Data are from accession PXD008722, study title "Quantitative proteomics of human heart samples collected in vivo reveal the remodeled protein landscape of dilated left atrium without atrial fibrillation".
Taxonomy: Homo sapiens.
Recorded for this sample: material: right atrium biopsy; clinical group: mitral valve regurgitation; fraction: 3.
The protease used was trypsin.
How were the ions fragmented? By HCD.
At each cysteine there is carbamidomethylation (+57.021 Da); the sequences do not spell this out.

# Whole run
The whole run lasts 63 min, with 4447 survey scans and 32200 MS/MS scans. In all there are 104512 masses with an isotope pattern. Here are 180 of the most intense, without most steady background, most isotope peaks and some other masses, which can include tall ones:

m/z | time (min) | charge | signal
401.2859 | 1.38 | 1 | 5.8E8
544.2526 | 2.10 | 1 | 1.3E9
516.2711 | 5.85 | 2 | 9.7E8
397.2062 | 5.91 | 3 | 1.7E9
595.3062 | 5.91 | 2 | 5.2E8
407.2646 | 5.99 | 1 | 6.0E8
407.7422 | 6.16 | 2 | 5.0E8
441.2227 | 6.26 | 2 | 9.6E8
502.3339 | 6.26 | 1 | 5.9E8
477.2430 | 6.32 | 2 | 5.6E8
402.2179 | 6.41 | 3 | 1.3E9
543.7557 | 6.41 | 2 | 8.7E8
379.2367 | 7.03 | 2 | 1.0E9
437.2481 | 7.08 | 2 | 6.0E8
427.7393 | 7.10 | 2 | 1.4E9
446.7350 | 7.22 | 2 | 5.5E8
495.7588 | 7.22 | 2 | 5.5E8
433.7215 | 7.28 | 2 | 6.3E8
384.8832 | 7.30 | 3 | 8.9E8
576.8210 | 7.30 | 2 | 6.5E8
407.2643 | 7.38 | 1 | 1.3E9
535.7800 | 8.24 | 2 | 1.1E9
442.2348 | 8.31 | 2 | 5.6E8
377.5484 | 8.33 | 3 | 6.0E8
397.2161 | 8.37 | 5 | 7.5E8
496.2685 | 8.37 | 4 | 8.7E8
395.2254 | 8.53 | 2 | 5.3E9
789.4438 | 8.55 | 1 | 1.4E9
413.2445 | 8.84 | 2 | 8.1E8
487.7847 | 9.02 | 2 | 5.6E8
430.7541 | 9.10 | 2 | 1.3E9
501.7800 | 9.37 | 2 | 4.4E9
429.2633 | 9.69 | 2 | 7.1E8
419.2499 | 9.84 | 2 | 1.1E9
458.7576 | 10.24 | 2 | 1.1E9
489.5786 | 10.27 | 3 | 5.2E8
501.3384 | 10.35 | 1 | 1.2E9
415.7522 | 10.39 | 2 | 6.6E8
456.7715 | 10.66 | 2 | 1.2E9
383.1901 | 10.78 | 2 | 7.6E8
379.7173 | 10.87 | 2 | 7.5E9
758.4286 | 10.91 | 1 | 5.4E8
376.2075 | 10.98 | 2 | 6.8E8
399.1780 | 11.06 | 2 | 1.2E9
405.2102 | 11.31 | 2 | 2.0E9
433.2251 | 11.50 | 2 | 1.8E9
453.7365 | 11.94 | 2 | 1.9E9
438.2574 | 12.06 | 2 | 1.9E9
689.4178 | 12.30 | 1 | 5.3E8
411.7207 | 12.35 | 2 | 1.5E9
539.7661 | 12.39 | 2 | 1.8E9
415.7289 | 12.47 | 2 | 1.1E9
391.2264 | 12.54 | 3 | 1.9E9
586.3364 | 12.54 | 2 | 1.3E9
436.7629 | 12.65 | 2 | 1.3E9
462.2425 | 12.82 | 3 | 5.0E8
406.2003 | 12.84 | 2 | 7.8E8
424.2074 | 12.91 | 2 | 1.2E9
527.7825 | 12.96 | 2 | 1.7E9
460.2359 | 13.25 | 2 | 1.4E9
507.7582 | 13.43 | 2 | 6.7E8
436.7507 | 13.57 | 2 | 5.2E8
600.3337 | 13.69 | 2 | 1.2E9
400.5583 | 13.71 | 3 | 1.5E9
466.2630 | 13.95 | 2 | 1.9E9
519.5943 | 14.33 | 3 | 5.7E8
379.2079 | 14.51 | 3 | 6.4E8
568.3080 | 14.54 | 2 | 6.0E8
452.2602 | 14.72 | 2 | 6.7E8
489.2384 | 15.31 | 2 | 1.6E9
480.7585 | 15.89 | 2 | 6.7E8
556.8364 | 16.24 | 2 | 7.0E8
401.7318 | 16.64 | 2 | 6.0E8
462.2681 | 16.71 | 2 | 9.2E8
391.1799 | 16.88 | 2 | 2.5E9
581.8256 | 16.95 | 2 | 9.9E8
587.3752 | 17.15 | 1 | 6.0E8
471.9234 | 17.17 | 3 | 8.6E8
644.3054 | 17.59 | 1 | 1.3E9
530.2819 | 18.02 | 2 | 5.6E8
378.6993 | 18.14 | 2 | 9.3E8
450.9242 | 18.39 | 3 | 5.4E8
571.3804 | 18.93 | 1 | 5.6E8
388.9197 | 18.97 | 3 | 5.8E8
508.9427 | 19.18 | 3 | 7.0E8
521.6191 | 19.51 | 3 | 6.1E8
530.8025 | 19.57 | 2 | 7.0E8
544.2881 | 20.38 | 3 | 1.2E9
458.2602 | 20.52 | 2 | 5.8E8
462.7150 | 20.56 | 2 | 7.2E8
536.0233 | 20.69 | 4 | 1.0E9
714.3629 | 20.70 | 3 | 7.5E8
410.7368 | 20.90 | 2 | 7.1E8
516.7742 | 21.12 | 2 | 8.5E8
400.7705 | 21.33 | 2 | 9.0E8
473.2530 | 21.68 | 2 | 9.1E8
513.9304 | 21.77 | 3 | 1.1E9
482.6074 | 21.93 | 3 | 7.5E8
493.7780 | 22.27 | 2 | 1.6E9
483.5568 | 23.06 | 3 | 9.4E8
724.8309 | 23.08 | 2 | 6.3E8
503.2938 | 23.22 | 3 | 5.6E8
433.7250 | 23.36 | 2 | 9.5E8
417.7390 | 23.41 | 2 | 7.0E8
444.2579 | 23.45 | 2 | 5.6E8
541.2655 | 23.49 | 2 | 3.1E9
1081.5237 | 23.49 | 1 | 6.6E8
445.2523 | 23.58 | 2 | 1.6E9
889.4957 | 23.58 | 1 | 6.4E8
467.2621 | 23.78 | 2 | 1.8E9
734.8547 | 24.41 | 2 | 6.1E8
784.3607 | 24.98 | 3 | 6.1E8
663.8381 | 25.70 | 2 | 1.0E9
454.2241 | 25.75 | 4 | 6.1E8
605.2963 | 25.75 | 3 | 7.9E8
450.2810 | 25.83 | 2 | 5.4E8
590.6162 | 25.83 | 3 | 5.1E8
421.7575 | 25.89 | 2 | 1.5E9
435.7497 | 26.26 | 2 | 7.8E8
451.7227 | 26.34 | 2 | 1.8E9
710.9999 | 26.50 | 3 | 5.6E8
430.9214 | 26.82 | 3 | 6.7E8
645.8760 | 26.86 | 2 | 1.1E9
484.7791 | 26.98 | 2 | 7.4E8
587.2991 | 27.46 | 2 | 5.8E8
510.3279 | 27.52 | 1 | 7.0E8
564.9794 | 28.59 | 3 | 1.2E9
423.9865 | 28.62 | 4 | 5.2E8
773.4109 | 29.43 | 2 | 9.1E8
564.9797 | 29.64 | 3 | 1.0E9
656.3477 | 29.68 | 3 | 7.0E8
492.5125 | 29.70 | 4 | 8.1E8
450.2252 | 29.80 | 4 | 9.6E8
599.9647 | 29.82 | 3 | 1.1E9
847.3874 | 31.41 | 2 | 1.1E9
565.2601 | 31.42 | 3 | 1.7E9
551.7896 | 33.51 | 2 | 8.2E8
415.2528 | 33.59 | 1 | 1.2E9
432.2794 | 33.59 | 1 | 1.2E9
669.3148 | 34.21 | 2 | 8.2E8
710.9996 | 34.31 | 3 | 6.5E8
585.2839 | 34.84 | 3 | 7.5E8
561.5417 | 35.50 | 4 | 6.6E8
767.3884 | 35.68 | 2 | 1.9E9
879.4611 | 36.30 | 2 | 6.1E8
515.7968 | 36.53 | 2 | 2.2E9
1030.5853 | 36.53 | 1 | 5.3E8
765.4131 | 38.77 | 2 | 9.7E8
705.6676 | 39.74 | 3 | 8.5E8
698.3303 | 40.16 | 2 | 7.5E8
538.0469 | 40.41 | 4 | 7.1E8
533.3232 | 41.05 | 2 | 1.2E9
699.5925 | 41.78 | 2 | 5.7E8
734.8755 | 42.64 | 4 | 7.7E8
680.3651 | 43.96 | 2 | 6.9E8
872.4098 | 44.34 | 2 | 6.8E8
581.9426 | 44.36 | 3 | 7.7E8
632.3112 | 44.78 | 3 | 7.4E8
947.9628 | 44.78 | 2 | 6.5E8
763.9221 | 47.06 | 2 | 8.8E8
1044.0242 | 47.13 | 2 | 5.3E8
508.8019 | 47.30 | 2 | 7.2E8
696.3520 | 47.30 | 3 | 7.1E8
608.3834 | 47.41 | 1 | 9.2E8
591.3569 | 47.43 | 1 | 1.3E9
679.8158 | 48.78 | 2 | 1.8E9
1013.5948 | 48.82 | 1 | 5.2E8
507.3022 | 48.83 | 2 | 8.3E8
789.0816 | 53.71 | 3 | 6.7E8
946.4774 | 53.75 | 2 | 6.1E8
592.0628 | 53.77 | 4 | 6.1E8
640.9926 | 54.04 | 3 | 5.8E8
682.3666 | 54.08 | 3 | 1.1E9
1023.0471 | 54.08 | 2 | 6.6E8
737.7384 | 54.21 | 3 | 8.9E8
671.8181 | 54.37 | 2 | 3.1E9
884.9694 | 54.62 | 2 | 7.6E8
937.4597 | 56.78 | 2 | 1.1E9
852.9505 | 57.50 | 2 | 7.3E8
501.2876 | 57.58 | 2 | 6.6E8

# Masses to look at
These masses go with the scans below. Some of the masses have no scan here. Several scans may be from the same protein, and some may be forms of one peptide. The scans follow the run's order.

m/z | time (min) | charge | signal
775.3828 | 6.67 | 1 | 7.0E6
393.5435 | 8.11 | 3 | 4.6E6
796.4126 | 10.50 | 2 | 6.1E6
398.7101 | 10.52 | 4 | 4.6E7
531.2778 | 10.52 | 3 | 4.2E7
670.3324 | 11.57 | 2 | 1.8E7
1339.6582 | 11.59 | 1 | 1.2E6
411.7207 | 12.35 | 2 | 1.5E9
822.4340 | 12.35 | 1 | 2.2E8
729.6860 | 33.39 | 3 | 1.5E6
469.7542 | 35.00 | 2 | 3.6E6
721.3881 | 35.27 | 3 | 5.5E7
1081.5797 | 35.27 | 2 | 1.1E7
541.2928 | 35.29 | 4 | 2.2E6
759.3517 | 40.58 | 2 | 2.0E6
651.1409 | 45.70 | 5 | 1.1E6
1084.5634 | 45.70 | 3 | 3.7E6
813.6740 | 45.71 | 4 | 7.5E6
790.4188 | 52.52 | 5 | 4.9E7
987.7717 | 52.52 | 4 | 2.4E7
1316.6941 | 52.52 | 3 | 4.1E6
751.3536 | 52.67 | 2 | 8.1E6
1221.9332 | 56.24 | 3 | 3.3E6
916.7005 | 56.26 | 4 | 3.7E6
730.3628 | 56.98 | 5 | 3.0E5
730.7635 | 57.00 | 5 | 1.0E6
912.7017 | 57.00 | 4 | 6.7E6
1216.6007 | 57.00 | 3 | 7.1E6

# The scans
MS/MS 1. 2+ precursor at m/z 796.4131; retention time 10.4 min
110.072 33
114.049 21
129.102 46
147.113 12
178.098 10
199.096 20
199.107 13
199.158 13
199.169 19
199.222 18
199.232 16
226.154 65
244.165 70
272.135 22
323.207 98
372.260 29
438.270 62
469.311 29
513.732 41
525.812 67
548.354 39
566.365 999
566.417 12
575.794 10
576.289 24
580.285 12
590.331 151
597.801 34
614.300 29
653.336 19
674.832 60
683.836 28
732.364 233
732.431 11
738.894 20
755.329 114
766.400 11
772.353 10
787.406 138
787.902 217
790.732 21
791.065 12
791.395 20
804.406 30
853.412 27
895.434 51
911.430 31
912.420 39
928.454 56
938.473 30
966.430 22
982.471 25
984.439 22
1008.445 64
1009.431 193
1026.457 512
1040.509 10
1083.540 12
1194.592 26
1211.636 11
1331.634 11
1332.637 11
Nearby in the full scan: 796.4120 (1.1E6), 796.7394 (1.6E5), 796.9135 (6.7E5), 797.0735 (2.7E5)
Peptide: (+42.01)-SAPDEGRRDPPKPK 99%
Fragment assignments:
147.113 y1
244.165 y2
372.260 y3
469.311 y4
566.365 y5
525.812 y9 2+
590.331 y10 2+
755.329 b7
911.430 b8
1026.457 b9
513.732 b9 2+
674.832 b12 2+
129.102 y1-H2O
226.154 y2-H2O
1008.445 b9-H2O
1009.431 b9-NH3
1331.634 b12-NH3
787.406 parent-H2O 2+
787.902 parent-NH3 2+
272.135 int(RD)
323.207 int(PPK)
1332.637 b12-NH3 iso1

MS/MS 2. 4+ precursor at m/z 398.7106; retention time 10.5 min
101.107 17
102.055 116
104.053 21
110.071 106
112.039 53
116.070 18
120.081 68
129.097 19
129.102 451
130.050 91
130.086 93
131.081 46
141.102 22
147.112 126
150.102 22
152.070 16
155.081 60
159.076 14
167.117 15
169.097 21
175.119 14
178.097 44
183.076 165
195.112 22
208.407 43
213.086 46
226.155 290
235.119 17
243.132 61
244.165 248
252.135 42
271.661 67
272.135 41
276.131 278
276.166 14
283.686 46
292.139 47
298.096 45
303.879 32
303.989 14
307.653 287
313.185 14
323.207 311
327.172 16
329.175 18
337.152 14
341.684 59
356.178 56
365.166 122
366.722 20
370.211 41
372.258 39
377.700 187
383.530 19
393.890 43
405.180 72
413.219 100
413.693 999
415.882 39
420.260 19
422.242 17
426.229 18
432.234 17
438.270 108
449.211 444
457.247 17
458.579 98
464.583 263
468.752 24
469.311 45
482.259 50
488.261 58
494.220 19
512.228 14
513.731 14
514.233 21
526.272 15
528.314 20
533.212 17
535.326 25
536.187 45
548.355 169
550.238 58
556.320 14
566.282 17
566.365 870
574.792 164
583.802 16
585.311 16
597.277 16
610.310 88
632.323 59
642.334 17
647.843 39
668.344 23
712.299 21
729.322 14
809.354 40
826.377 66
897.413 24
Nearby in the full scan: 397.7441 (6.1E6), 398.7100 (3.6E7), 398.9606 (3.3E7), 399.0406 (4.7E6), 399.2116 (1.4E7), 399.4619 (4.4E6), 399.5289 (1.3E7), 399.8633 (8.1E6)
The same neutral mass as scan 1, at another charge and at about the same time. The peaks in common include that scan's b9 2+, y1, y2, y3, y4 and y5.
Peptide: (+42.01)-SAPDEGRRDPPKPK 99%
Fragment assignments:
147.112 y1
244.165 y2
372.258 y3
469.311 y4
566.365 y5
283.686 y5 2+
393.890 y10 3+
647.843 y11 2+
432.234 y11 3+
464.583 y12 3+
488.261 y13 3+
130.050 b1
513.731 b9 2+
129.102 y1-H2O
130.086 y1-NH3
226.155 y2-H2O
183.076 b2-H2O
102.055 a1
323.207 int(PPK)
420.260 int(PPKP)
101.107 K immonium

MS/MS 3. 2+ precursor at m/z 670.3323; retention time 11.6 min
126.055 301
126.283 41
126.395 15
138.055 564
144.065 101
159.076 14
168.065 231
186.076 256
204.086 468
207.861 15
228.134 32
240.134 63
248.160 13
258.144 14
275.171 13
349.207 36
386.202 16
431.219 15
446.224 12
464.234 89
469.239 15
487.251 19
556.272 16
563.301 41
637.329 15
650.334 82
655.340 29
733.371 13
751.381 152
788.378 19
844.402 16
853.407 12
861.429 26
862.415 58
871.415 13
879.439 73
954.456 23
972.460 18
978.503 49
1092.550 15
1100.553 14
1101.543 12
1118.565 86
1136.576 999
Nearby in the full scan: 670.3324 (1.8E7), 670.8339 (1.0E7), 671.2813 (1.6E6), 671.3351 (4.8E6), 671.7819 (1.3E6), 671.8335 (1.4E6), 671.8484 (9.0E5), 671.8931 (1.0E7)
Peptide: GTVQTSVDTTK with O-linked sugar of composition HexNAc1 (+203.079 Da) (unlocalised) 90%
Fragment assignments:
248.160 y2
349.207 y3
464.234 y4
563.301 y5
650.334 y6
751.381 y7
879.439 y8
978.503 y9
159.076 b2
258.144 b3
386.202 b4
487.251 b5
788.378 b8
446.224 y4-H2O
733.371 y7-H2O
861.429 y8-H2O
862.415 y8-NH3
431.219 y8-H2O 2+
240.134 b3-H2O
469.239 b5-H2O
556.272 b6-H2O
655.340 b7-H2O
871.415 b9-H2O
972.460 b10-H2O
138.055 ox HexNAc fragment
144.065 ox HexNAc fragment
168.065 ox HexNAc-2H2O
186.076 ox HexNAc-H2O
204.086 ox HexNAc
1136.576 Y0
228.134 int(VQ)

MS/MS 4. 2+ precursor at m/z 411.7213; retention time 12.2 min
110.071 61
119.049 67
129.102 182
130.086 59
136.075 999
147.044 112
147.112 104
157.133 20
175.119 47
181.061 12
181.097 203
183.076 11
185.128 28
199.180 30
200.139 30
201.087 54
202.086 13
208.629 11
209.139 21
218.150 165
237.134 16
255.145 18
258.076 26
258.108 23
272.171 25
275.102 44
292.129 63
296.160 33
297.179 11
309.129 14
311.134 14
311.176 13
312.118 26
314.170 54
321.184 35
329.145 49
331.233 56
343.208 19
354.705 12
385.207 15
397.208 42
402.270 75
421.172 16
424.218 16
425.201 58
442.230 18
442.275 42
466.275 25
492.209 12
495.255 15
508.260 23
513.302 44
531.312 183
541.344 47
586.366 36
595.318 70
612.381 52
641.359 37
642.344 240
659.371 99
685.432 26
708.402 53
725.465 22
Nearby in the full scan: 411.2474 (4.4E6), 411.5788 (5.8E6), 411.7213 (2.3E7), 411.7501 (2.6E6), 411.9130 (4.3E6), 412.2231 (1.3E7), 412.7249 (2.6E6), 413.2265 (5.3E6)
Peptide: YQEALAK 99%
Fragment assignments:
147.112 y1
218.150 y2
331.233 y3
402.270 y4
531.312 y5
659.371 y6
292.129 b2
421.172 b3
492.209 b4
129.102 y1-H2O
130.086 y1-NH3
200.139 y2-H2O
513.302 y5-H2O
641.359 y6-H2O
642.344 y6-NH3
321.184 y6-H2O 2+
275.102 b2-NH3
157.133 int(AL-CO)
183.076 int(EA-H2O)
185.128 int(AL)
201.087 int(EA)
258.108 int(QE)
296.160 int(EAL-H2O)
311.134 int(QEA-H2O)
314.170 int(EAL)
329.145 int(QEA)
385.207 int(EALA)
442.230 int(QEAL)
136.075 Y immonium

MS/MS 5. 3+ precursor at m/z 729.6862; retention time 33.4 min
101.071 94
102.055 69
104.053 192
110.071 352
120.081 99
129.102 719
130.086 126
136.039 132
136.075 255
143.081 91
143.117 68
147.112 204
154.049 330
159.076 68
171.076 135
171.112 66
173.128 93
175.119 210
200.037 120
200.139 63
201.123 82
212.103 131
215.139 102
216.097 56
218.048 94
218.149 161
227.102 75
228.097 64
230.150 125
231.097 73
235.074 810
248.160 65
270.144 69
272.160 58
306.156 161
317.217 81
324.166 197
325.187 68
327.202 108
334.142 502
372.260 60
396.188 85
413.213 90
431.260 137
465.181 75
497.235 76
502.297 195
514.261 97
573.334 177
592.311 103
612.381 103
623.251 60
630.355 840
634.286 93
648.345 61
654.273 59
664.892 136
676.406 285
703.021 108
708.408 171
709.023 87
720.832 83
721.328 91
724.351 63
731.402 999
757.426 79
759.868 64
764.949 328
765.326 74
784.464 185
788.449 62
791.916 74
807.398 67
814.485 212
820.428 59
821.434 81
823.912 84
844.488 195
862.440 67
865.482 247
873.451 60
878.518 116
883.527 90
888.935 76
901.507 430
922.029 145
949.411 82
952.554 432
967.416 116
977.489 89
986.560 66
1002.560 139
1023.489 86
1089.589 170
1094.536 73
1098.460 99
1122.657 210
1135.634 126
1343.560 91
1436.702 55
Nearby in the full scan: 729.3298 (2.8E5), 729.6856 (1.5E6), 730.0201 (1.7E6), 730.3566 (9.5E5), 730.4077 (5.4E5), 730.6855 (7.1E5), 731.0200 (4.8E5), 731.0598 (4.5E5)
Peptide: SM(+15.99)VMGTKDTMSTGLTGAANVAK 99%
Fragment assignments:
147.112 y1
218.149 y2
317.217 y3
431.260 y4
502.297 y5
573.334 y6
630.355 y7
731.402 y8
844.488 y9
901.507 y10
1002.560 y11
1089.589 y12
1436.702 y15
235.074 b2
334.142 b3
465.181 b4
623.251 b6
967.416 b9
1098.460 b10
1343.560 b13
129.102 y1-H2O
130.086 y1-NH3
200.139 y2-H2O
201.123 y2-NH3
171.076 b2-CH4SO
270.144 b3-CH4SO
949.411 b9-H2O
272.160 int(TGL)
104.053 M immonium

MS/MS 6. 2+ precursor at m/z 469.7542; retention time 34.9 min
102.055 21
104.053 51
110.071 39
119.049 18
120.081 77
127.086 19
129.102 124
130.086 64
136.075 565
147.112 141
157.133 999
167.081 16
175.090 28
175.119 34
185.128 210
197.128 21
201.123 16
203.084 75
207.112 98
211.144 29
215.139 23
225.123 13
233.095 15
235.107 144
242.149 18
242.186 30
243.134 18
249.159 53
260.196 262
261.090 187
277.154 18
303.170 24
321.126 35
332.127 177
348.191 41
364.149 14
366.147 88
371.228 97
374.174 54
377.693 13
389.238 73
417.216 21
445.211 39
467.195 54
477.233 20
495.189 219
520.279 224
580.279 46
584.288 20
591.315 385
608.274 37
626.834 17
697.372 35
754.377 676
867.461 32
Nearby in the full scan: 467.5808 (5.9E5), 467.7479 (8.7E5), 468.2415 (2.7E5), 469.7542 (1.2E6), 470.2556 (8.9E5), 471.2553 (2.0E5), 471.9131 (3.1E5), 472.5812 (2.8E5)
Peptide: ALYAMEIK 99%
Fragment assignments:
147.112 y1
260.196 y2
389.238 y3
520.279 y4
591.315 y5
754.377 y6
377.693 y6 2+
867.461 y7
185.128 b2
348.191 b3
129.102 y1-H2O
130.086 y1-NH3
242.186 y2-H2O
371.228 y3-H2O
157.133 a2
175.090 int(AM-CO)
203.084 int(AM)
207.112 int(YA-CO)
215.139 int(EI-CO)
225.123 int(EI-H2O)
233.095 int(ME-CO)
235.107 int(YA)
243.134 int(EI)
249.159 int(LY-CO)
261.090 int(ME)
277.154 int(LY)
332.127 int(AME)
366.147 int(YAM)
374.174 int(MEI)
445.211 int(AMEI)
495.189 int(YAME)
102.055 E immonium
104.053 M immonium
136.075 Y immonium

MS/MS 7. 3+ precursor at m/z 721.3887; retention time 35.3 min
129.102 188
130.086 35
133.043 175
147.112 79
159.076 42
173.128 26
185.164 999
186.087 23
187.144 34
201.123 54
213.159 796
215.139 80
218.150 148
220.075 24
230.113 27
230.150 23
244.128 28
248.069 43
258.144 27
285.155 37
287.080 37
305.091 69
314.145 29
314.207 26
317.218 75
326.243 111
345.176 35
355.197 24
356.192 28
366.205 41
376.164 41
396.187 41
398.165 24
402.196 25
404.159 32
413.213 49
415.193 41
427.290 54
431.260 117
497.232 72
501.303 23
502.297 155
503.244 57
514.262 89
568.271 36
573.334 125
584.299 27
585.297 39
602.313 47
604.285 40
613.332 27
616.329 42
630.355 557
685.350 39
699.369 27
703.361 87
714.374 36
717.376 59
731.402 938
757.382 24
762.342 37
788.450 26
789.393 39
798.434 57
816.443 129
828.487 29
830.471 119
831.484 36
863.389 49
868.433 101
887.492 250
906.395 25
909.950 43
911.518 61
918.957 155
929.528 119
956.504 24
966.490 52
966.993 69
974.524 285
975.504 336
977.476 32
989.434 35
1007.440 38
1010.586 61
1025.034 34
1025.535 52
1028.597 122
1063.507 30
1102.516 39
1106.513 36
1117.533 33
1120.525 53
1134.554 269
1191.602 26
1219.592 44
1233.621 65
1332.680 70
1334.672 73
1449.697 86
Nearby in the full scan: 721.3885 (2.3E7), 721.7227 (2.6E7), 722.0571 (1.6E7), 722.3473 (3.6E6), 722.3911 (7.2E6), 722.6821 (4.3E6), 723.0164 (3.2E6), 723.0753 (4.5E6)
Peptide: IVLTGTKDTVCSGVTGAANVAK 99%
Fragment assignments:
147.112 y1
218.150 y2
317.218 y3
431.260 y4
502.297 y5
573.334 y6
630.355 y7
731.402 y8
366.205 y8 2+
830.471 y9
887.492 y10
974.524 y11
1134.554 y12
1233.621 y13
1334.672 y14
1449.697 y15
789.393 y16 2+
868.433 y18 2+
918.957 y19 2+
975.504 y20 2+
1025.034 y21 2+
213.159 b2
326.243 b3
427.290 b4
828.487 b8
929.528 b9
1028.597 b10
1332.680 b13
129.102 y1-H2O
130.086 y1-NH3
201.123 y2-NH3
613.332 y7-NH3
714.374 y8-NH3
1117.533 y12-NH3
909.950 y19-H2O 2+
966.490 y20-H2O 2+
966.993 y20-NH3 2+
911.518 b9-H2O
1010.586 b10-H2O
185.164 a2
159.076 int(TG)
186.087 int(AN)
187.144 int(LT-CO)
215.139 int(LT)
220.075 int(CS-CO)
230.113 int(TGA)
230.150 int(TK)
244.128 int(KD)
248.069 int(CS)
258.144 int(GVT)
285.155 int(ANV)
287.080 int(CSG-H2O)
305.091 int(CSG)
314.145 int(GAAN)
314.207 int(VLT)
345.176 int(TKD)
356.192 int(AANV)
402.196 int(GTKD)
404.159 int(VCSG)
133.043 C(cam) immonium
1025.535 y21 2+ iso1

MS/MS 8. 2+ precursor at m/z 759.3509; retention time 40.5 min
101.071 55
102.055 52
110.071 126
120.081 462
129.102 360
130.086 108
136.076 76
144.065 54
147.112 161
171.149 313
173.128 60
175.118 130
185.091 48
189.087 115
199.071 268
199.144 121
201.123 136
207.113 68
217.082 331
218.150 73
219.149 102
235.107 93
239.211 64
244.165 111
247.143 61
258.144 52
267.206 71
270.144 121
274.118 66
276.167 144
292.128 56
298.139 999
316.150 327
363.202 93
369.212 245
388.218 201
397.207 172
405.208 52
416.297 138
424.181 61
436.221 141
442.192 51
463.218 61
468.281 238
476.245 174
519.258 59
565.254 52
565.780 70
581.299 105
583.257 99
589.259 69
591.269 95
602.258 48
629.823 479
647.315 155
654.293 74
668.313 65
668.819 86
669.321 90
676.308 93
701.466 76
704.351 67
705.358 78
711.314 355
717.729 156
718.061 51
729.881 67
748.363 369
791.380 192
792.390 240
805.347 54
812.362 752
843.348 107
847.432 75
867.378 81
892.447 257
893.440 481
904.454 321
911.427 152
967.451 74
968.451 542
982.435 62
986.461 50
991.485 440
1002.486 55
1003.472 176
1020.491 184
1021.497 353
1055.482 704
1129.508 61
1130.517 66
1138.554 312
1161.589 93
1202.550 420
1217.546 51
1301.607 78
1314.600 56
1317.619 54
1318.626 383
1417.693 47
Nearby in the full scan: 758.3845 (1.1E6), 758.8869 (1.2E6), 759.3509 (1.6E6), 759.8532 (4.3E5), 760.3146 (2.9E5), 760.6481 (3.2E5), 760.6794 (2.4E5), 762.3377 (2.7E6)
Peptide: DTVFSGVTGAM(+15.99)SMAK 98%
Fragment assignments:
147.112 y1
218.150 y2
436.221 y4
583.257 y5
654.293 y6
711.314 y7
812.362 y8
911.427 y9
968.451 y10
1055.482 y11
1202.550 y12
217.082 b2
316.150 b3
463.218 b4
129.102 y1-H2O
130.086 y1-NH3
201.123 y2-NH3
519.258 y5-CH4SO
647.315 y7-CH4SO
748.363 y8-CH4SO
847.432 y9-CH4SO
904.454 y10-CH4SO
991.485 y11-CH4SO
1138.554 y12-CH4SO
199.071 b2-H2O
298.139 b3-H2O
589.259 b6-H2O
189.087 a2
258.144 int(GVT)
274.118 int(FSG-H2O)
292.128 int(FSG)
120.081 F immonium

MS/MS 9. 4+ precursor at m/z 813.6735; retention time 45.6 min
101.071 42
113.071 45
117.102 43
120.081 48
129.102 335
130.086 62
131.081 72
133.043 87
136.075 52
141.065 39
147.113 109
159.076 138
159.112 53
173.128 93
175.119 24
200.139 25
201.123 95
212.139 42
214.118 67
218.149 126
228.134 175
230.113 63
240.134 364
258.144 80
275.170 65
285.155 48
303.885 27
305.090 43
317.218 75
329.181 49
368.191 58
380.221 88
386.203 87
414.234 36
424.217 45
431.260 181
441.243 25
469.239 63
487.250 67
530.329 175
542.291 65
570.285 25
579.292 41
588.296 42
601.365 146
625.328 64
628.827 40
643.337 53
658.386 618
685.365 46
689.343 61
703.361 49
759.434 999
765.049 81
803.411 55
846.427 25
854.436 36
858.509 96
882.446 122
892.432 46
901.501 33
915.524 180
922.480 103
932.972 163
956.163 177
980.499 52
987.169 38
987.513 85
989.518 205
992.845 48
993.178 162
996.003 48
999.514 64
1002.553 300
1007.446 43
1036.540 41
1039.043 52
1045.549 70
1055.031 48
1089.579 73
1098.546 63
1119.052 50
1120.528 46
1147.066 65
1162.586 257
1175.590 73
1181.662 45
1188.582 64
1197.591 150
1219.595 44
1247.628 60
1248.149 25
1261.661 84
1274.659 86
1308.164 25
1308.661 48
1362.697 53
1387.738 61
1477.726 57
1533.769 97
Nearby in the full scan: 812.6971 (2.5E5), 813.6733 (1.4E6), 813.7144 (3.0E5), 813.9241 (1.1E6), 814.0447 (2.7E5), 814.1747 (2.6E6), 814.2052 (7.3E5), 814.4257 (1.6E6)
Peptide: GTVQTGVDTSKTVLTGTKDTVCSGVTGAVNVAK 99%
Fragment assignments:
147.113 y1
218.149 y2
317.218 y3
159.112 y3 2+
431.260 y4
530.329 y5
601.365 y6
658.386 y7
759.434 y8
380.221 y8 2+
858.509 y9
915.524 y10
1002.553 y11
1162.586 y12
1261.661 y13
1362.697 y14
1477.726 y15
803.411 y16 2+
882.446 y18 2+
932.972 y19 2+
989.518 y20 2+
1039.043 y21 2+
1089.579 y22 2+
922.480 y28 3+
956.163 y29 3+
159.076 b2
258.144 b3
386.203 b4
487.250 b5
643.337 b7
1175.590 b12
588.296 b12 2+
1274.659 b13
1387.738 b14
1045.549 b21 2+
1197.591 b24 2+
129.102 y1-H2O
130.086 y1-NH3
200.139 y2-H2O
201.123 y2-NH3
414.234 y4-NH3
141.065 b2-H2O
240.134 b3-H2O
368.191 b4-H2O
469.239 b5-H2O
625.328 b7-H2O
579.292 b12-H2O 2+
628.827 b13-H2O 2+
685.365 b14-H2O 2+
1036.540 b21-H2O 2+
1188.582 b24-H2O 2+
131.081 a2
214.118 int(VN)
228.134 int(VQ)
230.113 int(QT)
285.155 int(AVN)
305.090 int(CSG)
329.181 int(TVQ)
101.071 Q immonium
133.043 C(cam) immonium

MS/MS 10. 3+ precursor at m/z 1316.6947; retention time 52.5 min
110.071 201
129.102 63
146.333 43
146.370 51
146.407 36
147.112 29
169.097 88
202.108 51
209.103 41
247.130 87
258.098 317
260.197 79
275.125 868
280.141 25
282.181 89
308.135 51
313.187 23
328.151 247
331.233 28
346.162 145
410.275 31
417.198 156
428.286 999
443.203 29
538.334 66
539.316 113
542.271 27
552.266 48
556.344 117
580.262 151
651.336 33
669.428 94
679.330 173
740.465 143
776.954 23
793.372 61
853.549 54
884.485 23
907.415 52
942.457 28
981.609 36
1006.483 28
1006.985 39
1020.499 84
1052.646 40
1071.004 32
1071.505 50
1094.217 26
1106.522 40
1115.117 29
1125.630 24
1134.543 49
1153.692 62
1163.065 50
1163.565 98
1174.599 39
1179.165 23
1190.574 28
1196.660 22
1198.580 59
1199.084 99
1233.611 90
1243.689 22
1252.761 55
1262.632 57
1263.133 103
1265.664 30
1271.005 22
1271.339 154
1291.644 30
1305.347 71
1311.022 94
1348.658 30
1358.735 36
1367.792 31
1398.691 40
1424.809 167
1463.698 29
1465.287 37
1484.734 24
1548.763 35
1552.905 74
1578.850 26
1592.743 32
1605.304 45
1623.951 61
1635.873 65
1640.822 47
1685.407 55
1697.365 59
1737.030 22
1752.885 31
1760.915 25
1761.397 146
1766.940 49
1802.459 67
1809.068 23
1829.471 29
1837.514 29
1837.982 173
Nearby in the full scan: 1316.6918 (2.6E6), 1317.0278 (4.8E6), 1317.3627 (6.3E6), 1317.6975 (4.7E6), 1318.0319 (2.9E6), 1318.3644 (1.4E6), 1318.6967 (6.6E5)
Peptide: HHAAYVNNLNVTEEKYQEALAKGDVTAQIALQPALK 99%
Fragment assignments:
147.112 y1
260.197 y2
331.233 y3
428.286 y4
556.344 y5
669.428 y6
740.465 y7
853.549 y8
981.609 y9
1052.646 y10
1153.692 y11
1252.761 y12
1367.792 y13
1424.809 y14
1552.905 y15
776.954 y15 2+
1623.951 y16
1737.030 y17
1271.005 y35 3+
275.125 b2
346.162 b3
417.198 b4
209.103 b4 2+
580.262 b5
679.330 b6
793.372 b7
907.415 b8
1020.499 b9
1134.543 b10
1233.611 b11
1463.698 b13
1592.743 b14
942.457 b16 2+
1006.483 b17 2+
1071.004 b18 2+
1106.522 b19 2+
1163.065 b20 2+
1198.580 b21 2+
1262.632 b22 2+
1348.658 b24 2+
129.102 y1-H2O
410.275 y4-H2O
539.316 y5-NH3
328.151 b3-H2O
247.130 a2
552.266 a5
651.336 a6
1311.022 parent-NH3 3+
169.097 int(PA)
280.141 int(HAA)
282.181 int(PAL)
313.187 int(AQI)
443.203 int(HAAY)
110.071 H immonium
1006.985 b17 2+ iso1
1071.505 b18 2+ iso1
1163.565 b20 2+ iso1
1199.084 b21 2+ iso1
1263.133 b22 2+ iso1

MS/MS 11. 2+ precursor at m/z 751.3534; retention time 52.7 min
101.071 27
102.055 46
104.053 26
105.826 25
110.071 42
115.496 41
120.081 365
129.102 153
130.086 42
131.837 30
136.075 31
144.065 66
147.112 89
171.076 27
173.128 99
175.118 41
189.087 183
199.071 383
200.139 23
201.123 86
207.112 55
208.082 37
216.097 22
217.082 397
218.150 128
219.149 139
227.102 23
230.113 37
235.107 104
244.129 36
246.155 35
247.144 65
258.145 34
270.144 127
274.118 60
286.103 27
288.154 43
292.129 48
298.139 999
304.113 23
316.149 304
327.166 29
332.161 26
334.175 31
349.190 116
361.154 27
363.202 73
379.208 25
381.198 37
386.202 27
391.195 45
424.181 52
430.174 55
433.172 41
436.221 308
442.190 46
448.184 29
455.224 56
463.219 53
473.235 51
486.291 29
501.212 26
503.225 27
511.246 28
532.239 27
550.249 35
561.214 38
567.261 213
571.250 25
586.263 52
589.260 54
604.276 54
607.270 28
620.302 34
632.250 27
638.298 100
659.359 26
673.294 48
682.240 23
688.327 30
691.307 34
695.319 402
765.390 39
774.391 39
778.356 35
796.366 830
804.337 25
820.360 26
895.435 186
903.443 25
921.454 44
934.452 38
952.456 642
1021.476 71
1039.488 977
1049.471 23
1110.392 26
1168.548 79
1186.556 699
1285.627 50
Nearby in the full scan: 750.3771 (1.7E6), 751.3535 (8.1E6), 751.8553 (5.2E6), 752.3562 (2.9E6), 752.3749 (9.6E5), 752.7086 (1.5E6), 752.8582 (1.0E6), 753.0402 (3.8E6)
Relative to scan 8, this peptide measures about 16.00 Da lighter. Shared peaks include that scan's b2, b3, b4, y1, y2 and y4. Shifted by that mass: scan 8's y5 to 567.261, y6 to 638.298, y7 to 695.319, y8 to 796.366, y9 to 895.435.
Peptide: DTVFSGVTGAMSMAK 99%
Fragment assignments:
147.112 y1
218.150 y2
349.190 y3
436.221 y4
567.261 y5
638.298 y6
695.319 y7
796.366 y8
895.435 y9
952.456 y10
1039.488 y11
1186.556 y12
1285.627 y13
217.082 b2
316.149 b3
463.219 b4
550.249 b5
607.270 b6
129.102 y1-H2O
130.086 y1-NH3
200.139 y2-H2O
201.123 y2-NH3
332.161 y3-NH3
778.356 y8-H2O
934.452 y10-H2O
1021.476 y11-H2O
511.246 y11-H2O 2+
1168.548 y12-H2O
199.071 b2-H2O
298.139 b3-H2O
532.239 b5-H2O
589.260 b6-H2O
688.327 b7-H2O
189.087 a2
288.154 a3
207.112 int(FS-CO)
219.149 int(VF-CO)
230.113 int(TGA)
235.107 int(FS)
244.129 int(SGV)
247.144 int(VF)
258.145 int(GVT)
274.118 int(FSG-H2O)
292.129 int(FSG)
334.175 int(VFS)
361.154 int(TGAM)
391.195 int(VFSG)
104.053 M immonium
120.081 F immonium

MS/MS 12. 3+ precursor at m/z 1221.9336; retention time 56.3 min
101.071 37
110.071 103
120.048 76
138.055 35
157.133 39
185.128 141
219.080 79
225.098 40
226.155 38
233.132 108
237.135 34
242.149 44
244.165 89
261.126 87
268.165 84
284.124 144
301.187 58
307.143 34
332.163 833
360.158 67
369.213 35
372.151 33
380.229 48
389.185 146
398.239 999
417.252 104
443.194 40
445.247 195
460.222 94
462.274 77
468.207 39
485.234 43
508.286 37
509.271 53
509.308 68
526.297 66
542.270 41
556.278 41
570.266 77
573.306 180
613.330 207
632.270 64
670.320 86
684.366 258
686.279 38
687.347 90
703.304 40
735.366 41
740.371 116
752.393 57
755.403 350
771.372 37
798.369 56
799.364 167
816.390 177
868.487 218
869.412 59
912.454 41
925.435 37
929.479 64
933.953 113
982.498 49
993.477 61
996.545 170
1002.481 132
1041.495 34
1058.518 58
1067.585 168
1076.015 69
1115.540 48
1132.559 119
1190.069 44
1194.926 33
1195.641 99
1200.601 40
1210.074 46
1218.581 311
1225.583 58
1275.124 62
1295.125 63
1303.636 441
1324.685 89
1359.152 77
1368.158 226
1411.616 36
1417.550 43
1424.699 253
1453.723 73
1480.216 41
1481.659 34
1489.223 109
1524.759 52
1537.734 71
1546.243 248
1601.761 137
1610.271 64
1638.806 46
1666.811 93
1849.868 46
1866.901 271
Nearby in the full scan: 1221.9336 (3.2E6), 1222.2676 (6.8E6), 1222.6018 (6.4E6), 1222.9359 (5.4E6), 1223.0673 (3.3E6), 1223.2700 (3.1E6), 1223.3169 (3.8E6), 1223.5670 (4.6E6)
Peptide: LAM(+15.99)LQNELEGLGDIFHPMNAEEQAQLAASQPGPK 99%
Fragment assignments:
244.165 y2
301.187 y3
398.239 y4
526.297 y5
613.330 y6
684.366 y7
755.403 y8
868.487 y9
996.545 y10
1067.585 y11
1195.641 y12
1324.685 y13
1453.723 y14
1524.759 y15
1638.806 y16
1866.901 y18
933.953 y18 2+
1002.481 y19 2+
1076.015 y20 2+
1132.559 y21 2+
1190.069 y22 2+
1218.581 y23 2+
1275.124 y24 2+
1303.636 y25 2+
1368.158 y26 2+
1424.699 y27 2+
1489.223 y28 2+
1546.243 y29 2+
1610.271 y30 2+
1666.811 y31 2+
185.128 b2
332.163 b3
445.247 b4
573.306 b5
687.347 b6
816.390 b7
929.479 b8
1058.518 b9
1115.540 b10
226.155 y2-H2O
380.229 y4-H2O
509.271 y5-NH3
1849.868 y18-NH3
925.435 y18-NH3 2+
993.477 y19-H2O 2+
1210.074 y23-NH3 2+
1295.125 y25-NH3 2+
1359.152 y26-H2O 2+
1480.216 y28-H2O 2+
1537.734 y29-NH3 2+
1601.761 y30-NH3 2+
268.165 b3-CH4SO
509.308 b5-CH4SO
556.278 b5-NH3
670.320 b6-NH3
752.393 b7-CH4SO
799.364 b7-NH3
912.454 b8-NH3
1041.495 b9-NH3
157.133 a2
417.252 a4
1200.601 parent-CH4SO 3+
219.080 int(AM(+15.99))
233.132 int(M(+15.99)L-CO)
242.149 int(LQ)
261.126 int(M(+15.99)L)
372.151 int(QNE)
389.185 int(M(+15.99)LQ)
460.222 int(AM(+15.99)LQ)
485.234 int(LQNE)
101.071 Q immonium
110.071 H immonium

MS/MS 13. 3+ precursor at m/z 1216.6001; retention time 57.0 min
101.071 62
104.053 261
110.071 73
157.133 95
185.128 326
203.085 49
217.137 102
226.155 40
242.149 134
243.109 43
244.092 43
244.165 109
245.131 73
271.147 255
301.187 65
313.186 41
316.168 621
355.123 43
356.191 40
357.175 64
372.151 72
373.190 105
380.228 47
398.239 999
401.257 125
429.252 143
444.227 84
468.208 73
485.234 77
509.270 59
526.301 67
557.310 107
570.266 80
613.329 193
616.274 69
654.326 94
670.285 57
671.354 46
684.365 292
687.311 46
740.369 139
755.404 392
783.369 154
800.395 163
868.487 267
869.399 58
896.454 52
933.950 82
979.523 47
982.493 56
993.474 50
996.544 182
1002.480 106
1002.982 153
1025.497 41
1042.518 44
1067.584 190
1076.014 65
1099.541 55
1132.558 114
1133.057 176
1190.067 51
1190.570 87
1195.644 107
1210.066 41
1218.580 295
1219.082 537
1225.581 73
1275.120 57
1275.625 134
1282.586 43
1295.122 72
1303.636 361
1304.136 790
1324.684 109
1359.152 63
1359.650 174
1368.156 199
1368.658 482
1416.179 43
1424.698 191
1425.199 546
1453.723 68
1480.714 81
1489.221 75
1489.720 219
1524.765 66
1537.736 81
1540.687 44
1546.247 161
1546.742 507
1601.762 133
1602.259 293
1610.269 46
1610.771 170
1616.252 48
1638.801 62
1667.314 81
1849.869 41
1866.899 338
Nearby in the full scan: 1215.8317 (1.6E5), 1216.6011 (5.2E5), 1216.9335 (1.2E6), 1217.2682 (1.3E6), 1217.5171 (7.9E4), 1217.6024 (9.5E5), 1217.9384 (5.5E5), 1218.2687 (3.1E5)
Against scan 12, the neutral mass is about 16.00 Da lighter. Recurring here: that scan's y23 2+, y24 2+, y25 2+, y26 2+, y27 2+, y28 2+, y29 2+ and y30 2+. Shifted by that mass: scan 12's b3 to 316.168, b4 to 429.252, b5 to 557.310, b6 to 671.354, b7 to 800.395.
Peptide: LAMLQNELEGLGDIFHPMNAEEQAQLAASQPGPK 99%
Fragment assignments:
244.165 y2
301.187 y3
398.239 y4
526.301 y5
613.329 y6
684.365 y7
755.404 y8
868.487 y9
996.544 y10
1067.584 y11
1195.644 y12
1324.684 y13
1453.723 y14
1524.765 y15
1638.801 y16
1866.899 y18
933.950 y18 2+
1002.480 y19 2+
1076.014 y20 2+
1132.558 y21 2+
1190.067 y22 2+
1218.580 y23 2+
1275.120 y24 2+
1303.636 y25 2+
1368.156 y26 2+
1424.698 y27 2+
1489.221 y28 2+
1546.247 y29 2+
1610.269 y30 2+
185.128 b2
316.168 b3
429.252 b4
557.310 b5
671.354 b6
800.395 b7
1042.518 b9
1099.541 b10
226.155 y2-H2O
380.228 y4-H2O
509.270 y5-NH3
979.523 y10-NH3
1849.869 y18-NH3
993.474 y19-H2O 2+
1210.066 y23-NH3 2+
1295.122 y25-NH3 2+
1359.152 y26-H2O 2+
1359.650 y26-NH3 2+
1416.179 y27-NH3 2+
1537.736 y29-NH3 2+
1601.762 y30-NH3 2+
654.326 b6-NH3
783.369 b7-NH3
896.454 b8-NH3
1025.497 b9-NH3
1282.586 b23-NH3 2+
157.133 a2
401.257 a4
203.085 int(AM)
217.137 int(ML-CO)
242.149 int(LQ)
243.109 int(QN)
244.092 int(NE)
245.131 int(ML)
313.186 int(AQL)
356.191 int(LQN)
357.175 int(NEL)
372.151 int(QNE)
373.190 int(MLQ)
444.227 int(AMLQ)
485.234 int(LQNE)
101.071 Q immonium
104.053 M immonium
110.071 H immonium
1002.982 y19 2+ iso1
1133.057 y21 2+ iso1
1190.570 y22 2+ iso1
1219.082 y23 2+ iso1
1275.625 y24 2+ iso1
1304.136 y25 2+ iso1
1368.658 y26 2+ iso1
1425.199 y27 2+ iso1
1489.720 y28 2+ iso1
1546.742 y29 2+ iso1
1602.259 y30-NH3 2+ iso1
1610.771 y30 2+ iso1

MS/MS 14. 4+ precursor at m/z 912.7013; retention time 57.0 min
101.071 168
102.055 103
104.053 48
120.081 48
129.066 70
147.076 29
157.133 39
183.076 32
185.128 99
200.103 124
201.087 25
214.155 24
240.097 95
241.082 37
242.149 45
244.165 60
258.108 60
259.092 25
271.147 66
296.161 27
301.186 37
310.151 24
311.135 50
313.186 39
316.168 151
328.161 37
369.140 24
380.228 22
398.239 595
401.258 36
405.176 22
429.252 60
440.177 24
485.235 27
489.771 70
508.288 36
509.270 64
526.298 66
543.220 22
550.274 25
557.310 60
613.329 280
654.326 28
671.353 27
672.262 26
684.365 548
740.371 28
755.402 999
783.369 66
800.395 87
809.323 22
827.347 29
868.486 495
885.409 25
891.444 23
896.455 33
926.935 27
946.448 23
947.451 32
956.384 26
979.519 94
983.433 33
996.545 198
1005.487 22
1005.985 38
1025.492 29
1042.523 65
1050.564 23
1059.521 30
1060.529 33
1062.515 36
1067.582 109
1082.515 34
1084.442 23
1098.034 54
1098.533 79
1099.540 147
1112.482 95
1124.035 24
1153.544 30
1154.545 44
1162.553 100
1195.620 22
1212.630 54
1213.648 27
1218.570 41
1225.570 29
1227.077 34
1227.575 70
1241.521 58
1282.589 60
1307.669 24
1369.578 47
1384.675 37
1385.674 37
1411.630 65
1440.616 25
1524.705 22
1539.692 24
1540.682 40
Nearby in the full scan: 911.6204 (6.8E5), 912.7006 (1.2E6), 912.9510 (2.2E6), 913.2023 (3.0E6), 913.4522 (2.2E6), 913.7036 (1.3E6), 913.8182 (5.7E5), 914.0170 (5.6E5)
The same neutral mass as scan 13, in a different charge state and at about the same time. Shared peaks include that scan's y4, y5, y6, y7, y8, y9, y10 and y11.
Peptide: LAMLQNELEGLGDIFHPMNAEEQAQLAASQPGPK 99%
Fragment assignments:
244.165 y2
301.186 y3
398.239 y4
526.298 y5
613.329 y6
684.365 y7
755.402 y8
868.486 y9
996.545 y10
1067.582 y11
185.128 b2
316.168 b3
429.252 b4
557.310 b5
671.353 b6
800.395 b7
1042.523 b9
1099.540 b10
1212.630 b11
1384.675 b13
891.444 b16 2+
1005.487 b18 2+
1062.515 b19 2+
1098.034 b20 2+
1162.553 b21 2+
1227.077 b22 2+
380.228 y4-H2O
509.270 y5-NH3
979.519 y10-NH3
489.771 y10-H2O 2+
1050.564 y11-NH3
1124.035 y21-NH3 2+
654.326 b6-NH3
783.369 b7-NH3
896.455 b8-NH3
1025.492 b9-NH3
1082.515 b10-NH3
1153.544 b21-H2O 2+
1282.589 b23-NH3 2+
157.133 a2
401.258 a4
183.076 int(AE-H2O)
200.103 int(QA)
201.087 int(AE)
214.155 int(LQ-CO)
240.097 int(EQ-H2O)
241.082 int(EE-H2O)
242.149 int(LQ)
258.108 int(EQ)
259.092 int(EE)
313.186 int(AQL)
328.161 int(QAQ)
485.235 int(LQNE)
543.220 int(PMNAE)
672.262 int(PMNAEE)
101.071 Q immonium
102.055 E immonium
104.053 M immonium
120.081 F immonium
1005.985 b18 2+ iso1
1098.533 b20 2+ iso1
1227.575 b22 2+ iso1
1385.674 b13 iso1

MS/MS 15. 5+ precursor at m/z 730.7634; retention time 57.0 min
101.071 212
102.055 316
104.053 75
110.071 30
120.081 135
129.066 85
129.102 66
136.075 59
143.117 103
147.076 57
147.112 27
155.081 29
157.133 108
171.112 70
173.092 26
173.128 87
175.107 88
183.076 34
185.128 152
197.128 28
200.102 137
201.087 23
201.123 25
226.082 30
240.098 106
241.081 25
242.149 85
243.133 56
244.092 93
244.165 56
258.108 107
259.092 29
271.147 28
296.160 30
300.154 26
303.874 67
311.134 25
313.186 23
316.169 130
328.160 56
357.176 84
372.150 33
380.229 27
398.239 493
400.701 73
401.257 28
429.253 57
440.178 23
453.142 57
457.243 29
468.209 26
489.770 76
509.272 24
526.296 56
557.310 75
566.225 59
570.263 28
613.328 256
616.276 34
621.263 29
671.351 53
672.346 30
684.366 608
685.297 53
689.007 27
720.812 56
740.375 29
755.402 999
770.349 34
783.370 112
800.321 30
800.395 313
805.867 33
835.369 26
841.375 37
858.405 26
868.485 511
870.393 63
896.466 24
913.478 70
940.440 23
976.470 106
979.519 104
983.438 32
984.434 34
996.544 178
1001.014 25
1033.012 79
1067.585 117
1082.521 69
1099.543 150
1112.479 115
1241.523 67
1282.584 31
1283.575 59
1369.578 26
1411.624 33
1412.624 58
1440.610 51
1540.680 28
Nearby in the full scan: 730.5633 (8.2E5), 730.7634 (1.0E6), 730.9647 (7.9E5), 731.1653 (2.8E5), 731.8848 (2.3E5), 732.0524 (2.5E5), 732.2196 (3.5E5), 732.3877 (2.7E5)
Peptide: LAMLQNELEGLGDIFHPMNAEEQAQLAASQPGPK as its M+2 isotope 98%
Fragment assignments:
147.112 y1
244.165 y2
398.239 y4
526.296 y5
613.328 y6
684.366 y7
755.402 y8
868.485 y9
996.544 y10
1067.585 y11
185.128 b2
316.169 b3
429.253 b4
557.310 b5
671.351 b6
800.395 b7
913.478 b8
1099.543 b10
129.102 y1-H2O
380.229 y4-H2O
509.272 y5-NH3
979.519 y10-NH3
489.770 y10-H2O 2+
783.370 b7-NH3
1082.521 b10-NH3
1282.584 b23-NH3 2+
157.133 a2
401.257 a4
143.117 int(GL-CO)
155.081 int(PG)
171.112 int(GL)
173.092 int(AE-CO)
183.076 int(AE-H2O)
200.102 int(QA)
201.087 int(AE)
226.082 int(NE-H2O)
240.098 int(EQ-H2O)
241.081 int(EE-H2O)
242.149 int(LQ)
243.133 int(EL)
244.092 int(NE)
258.108 int(EQ)
259.092 int(EE)
300.154 int(LEG)
313.186 int(AQL)
328.160 int(QAQ)
357.176 int(NEL)
372.150 int(QNE)
101.071 Q immonium
102.055 E immonium
104.053 M immonium
110.071 H immonium
120.081 F immonium

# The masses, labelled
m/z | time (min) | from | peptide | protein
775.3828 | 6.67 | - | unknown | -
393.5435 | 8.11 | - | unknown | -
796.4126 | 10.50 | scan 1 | (+42.01)-SAPDEGRRDPPKPK | PLIN4
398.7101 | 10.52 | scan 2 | (+42.01)-SAPDEGRRDPPKPK | PLIN4
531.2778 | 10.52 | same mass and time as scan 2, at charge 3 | (+42.01)-SAPDEGRRDPPKPK | PLIN4
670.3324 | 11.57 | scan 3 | GTVQTSVDTTK plus O-linked sugar of composition HexNAc1 (+203.079 Da), site not determined | PLIN4
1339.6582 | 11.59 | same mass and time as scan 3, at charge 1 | GTVQTSVDTTK, carrying O-linked sugar of composition HexNAc1 (+203.079 Da) at an undetermined site | PLIN4
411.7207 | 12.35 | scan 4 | YQEALAK | SOD2
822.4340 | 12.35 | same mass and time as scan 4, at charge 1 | YQEALAK | SOD2
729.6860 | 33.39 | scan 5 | SM(+15.99)VMGTKDTMSTGLTGAANVAK | PLIN4
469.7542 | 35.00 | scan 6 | ALYAMEIK | PALMD
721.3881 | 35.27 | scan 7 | IVLTGTKDTVCSGVTGAANVAK | PLIN4
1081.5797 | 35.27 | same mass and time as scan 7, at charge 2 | IVLTGTKDTVCSGVTGAANVAK | PLIN4
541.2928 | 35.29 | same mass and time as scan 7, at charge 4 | IVLTGTKDTVCSGVTGAANVAK | PLIN4
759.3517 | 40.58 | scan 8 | DTVFSGVTGAM(+15.99)SMAK | PLIN4
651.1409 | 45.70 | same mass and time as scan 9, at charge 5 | GTVQTGVDTSKTVLTGTKDTVCSGVTGAVNVAK | PLIN4
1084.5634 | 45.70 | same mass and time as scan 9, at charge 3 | GTVQTGVDTSKTVLTGTKDTVCSGVTGAVNVAK | PLIN4
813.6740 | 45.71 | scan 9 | GTVQTGVDTSKTVLTGTKDTVCSGVTGAVNVAK | PLIN4
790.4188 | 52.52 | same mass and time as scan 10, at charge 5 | HHAAYVNNLNVTEEKYQEALAKGDVTAQIALQPALK | SOD2
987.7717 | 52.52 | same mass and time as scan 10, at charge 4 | HHAAYVNNLNVTEEKYQEALAKGDVTAQIALQPALK | SOD2
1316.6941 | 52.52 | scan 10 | HHAAYVNNLNVTEEKYQEALAKGDVTAQIALQPALK | SOD2
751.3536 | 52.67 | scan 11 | DTVFSGVTGAMSMAK | PLIN4
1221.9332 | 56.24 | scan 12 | LAM(+15.99)LQNELEGLGDIFHPMNAEEQAQLAASQPGPK | PLIN4
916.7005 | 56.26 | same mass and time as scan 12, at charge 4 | LAM(+15.99)LQNELEGLGDIFHPMNAEEQAQLAASQPGPK | PLIN4
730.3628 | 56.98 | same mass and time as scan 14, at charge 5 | LAMLQNELEGLGDIFHPMNAEEQAQLAASQPGPK | PLIN4
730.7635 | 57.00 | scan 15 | LAMLQNELEGLGDIFHPMNAEEQAQLAASQPGPK as its M+2 isotope | PLIN4
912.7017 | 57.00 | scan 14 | LAMLQNELEGLGDIFHPMNAEEQAQLAASQPGPK | PLIN4
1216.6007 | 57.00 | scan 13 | LAMLQNELEGLGDIFHPMNAEEQAQLAASQPGPK | PLIN4

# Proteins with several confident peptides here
- Scans 1, 2, 3, 5, 7, 8, 9, 11, 12, 13, 14 and 15: 7 peptides of Perilipin-4 (PLIN4, Q96Q06). These scans cover residues 2-15, 394-415, 460-481, 713-723, 911-943, 995-1009 and 1149-1182 of its 1371 residues.
- Scans 4 and 10: 2 peptides of Superoxide dismutase [Mn], mitochondrial (SOD2, P04179). These scans cover residues 54-89 of its 222 residues.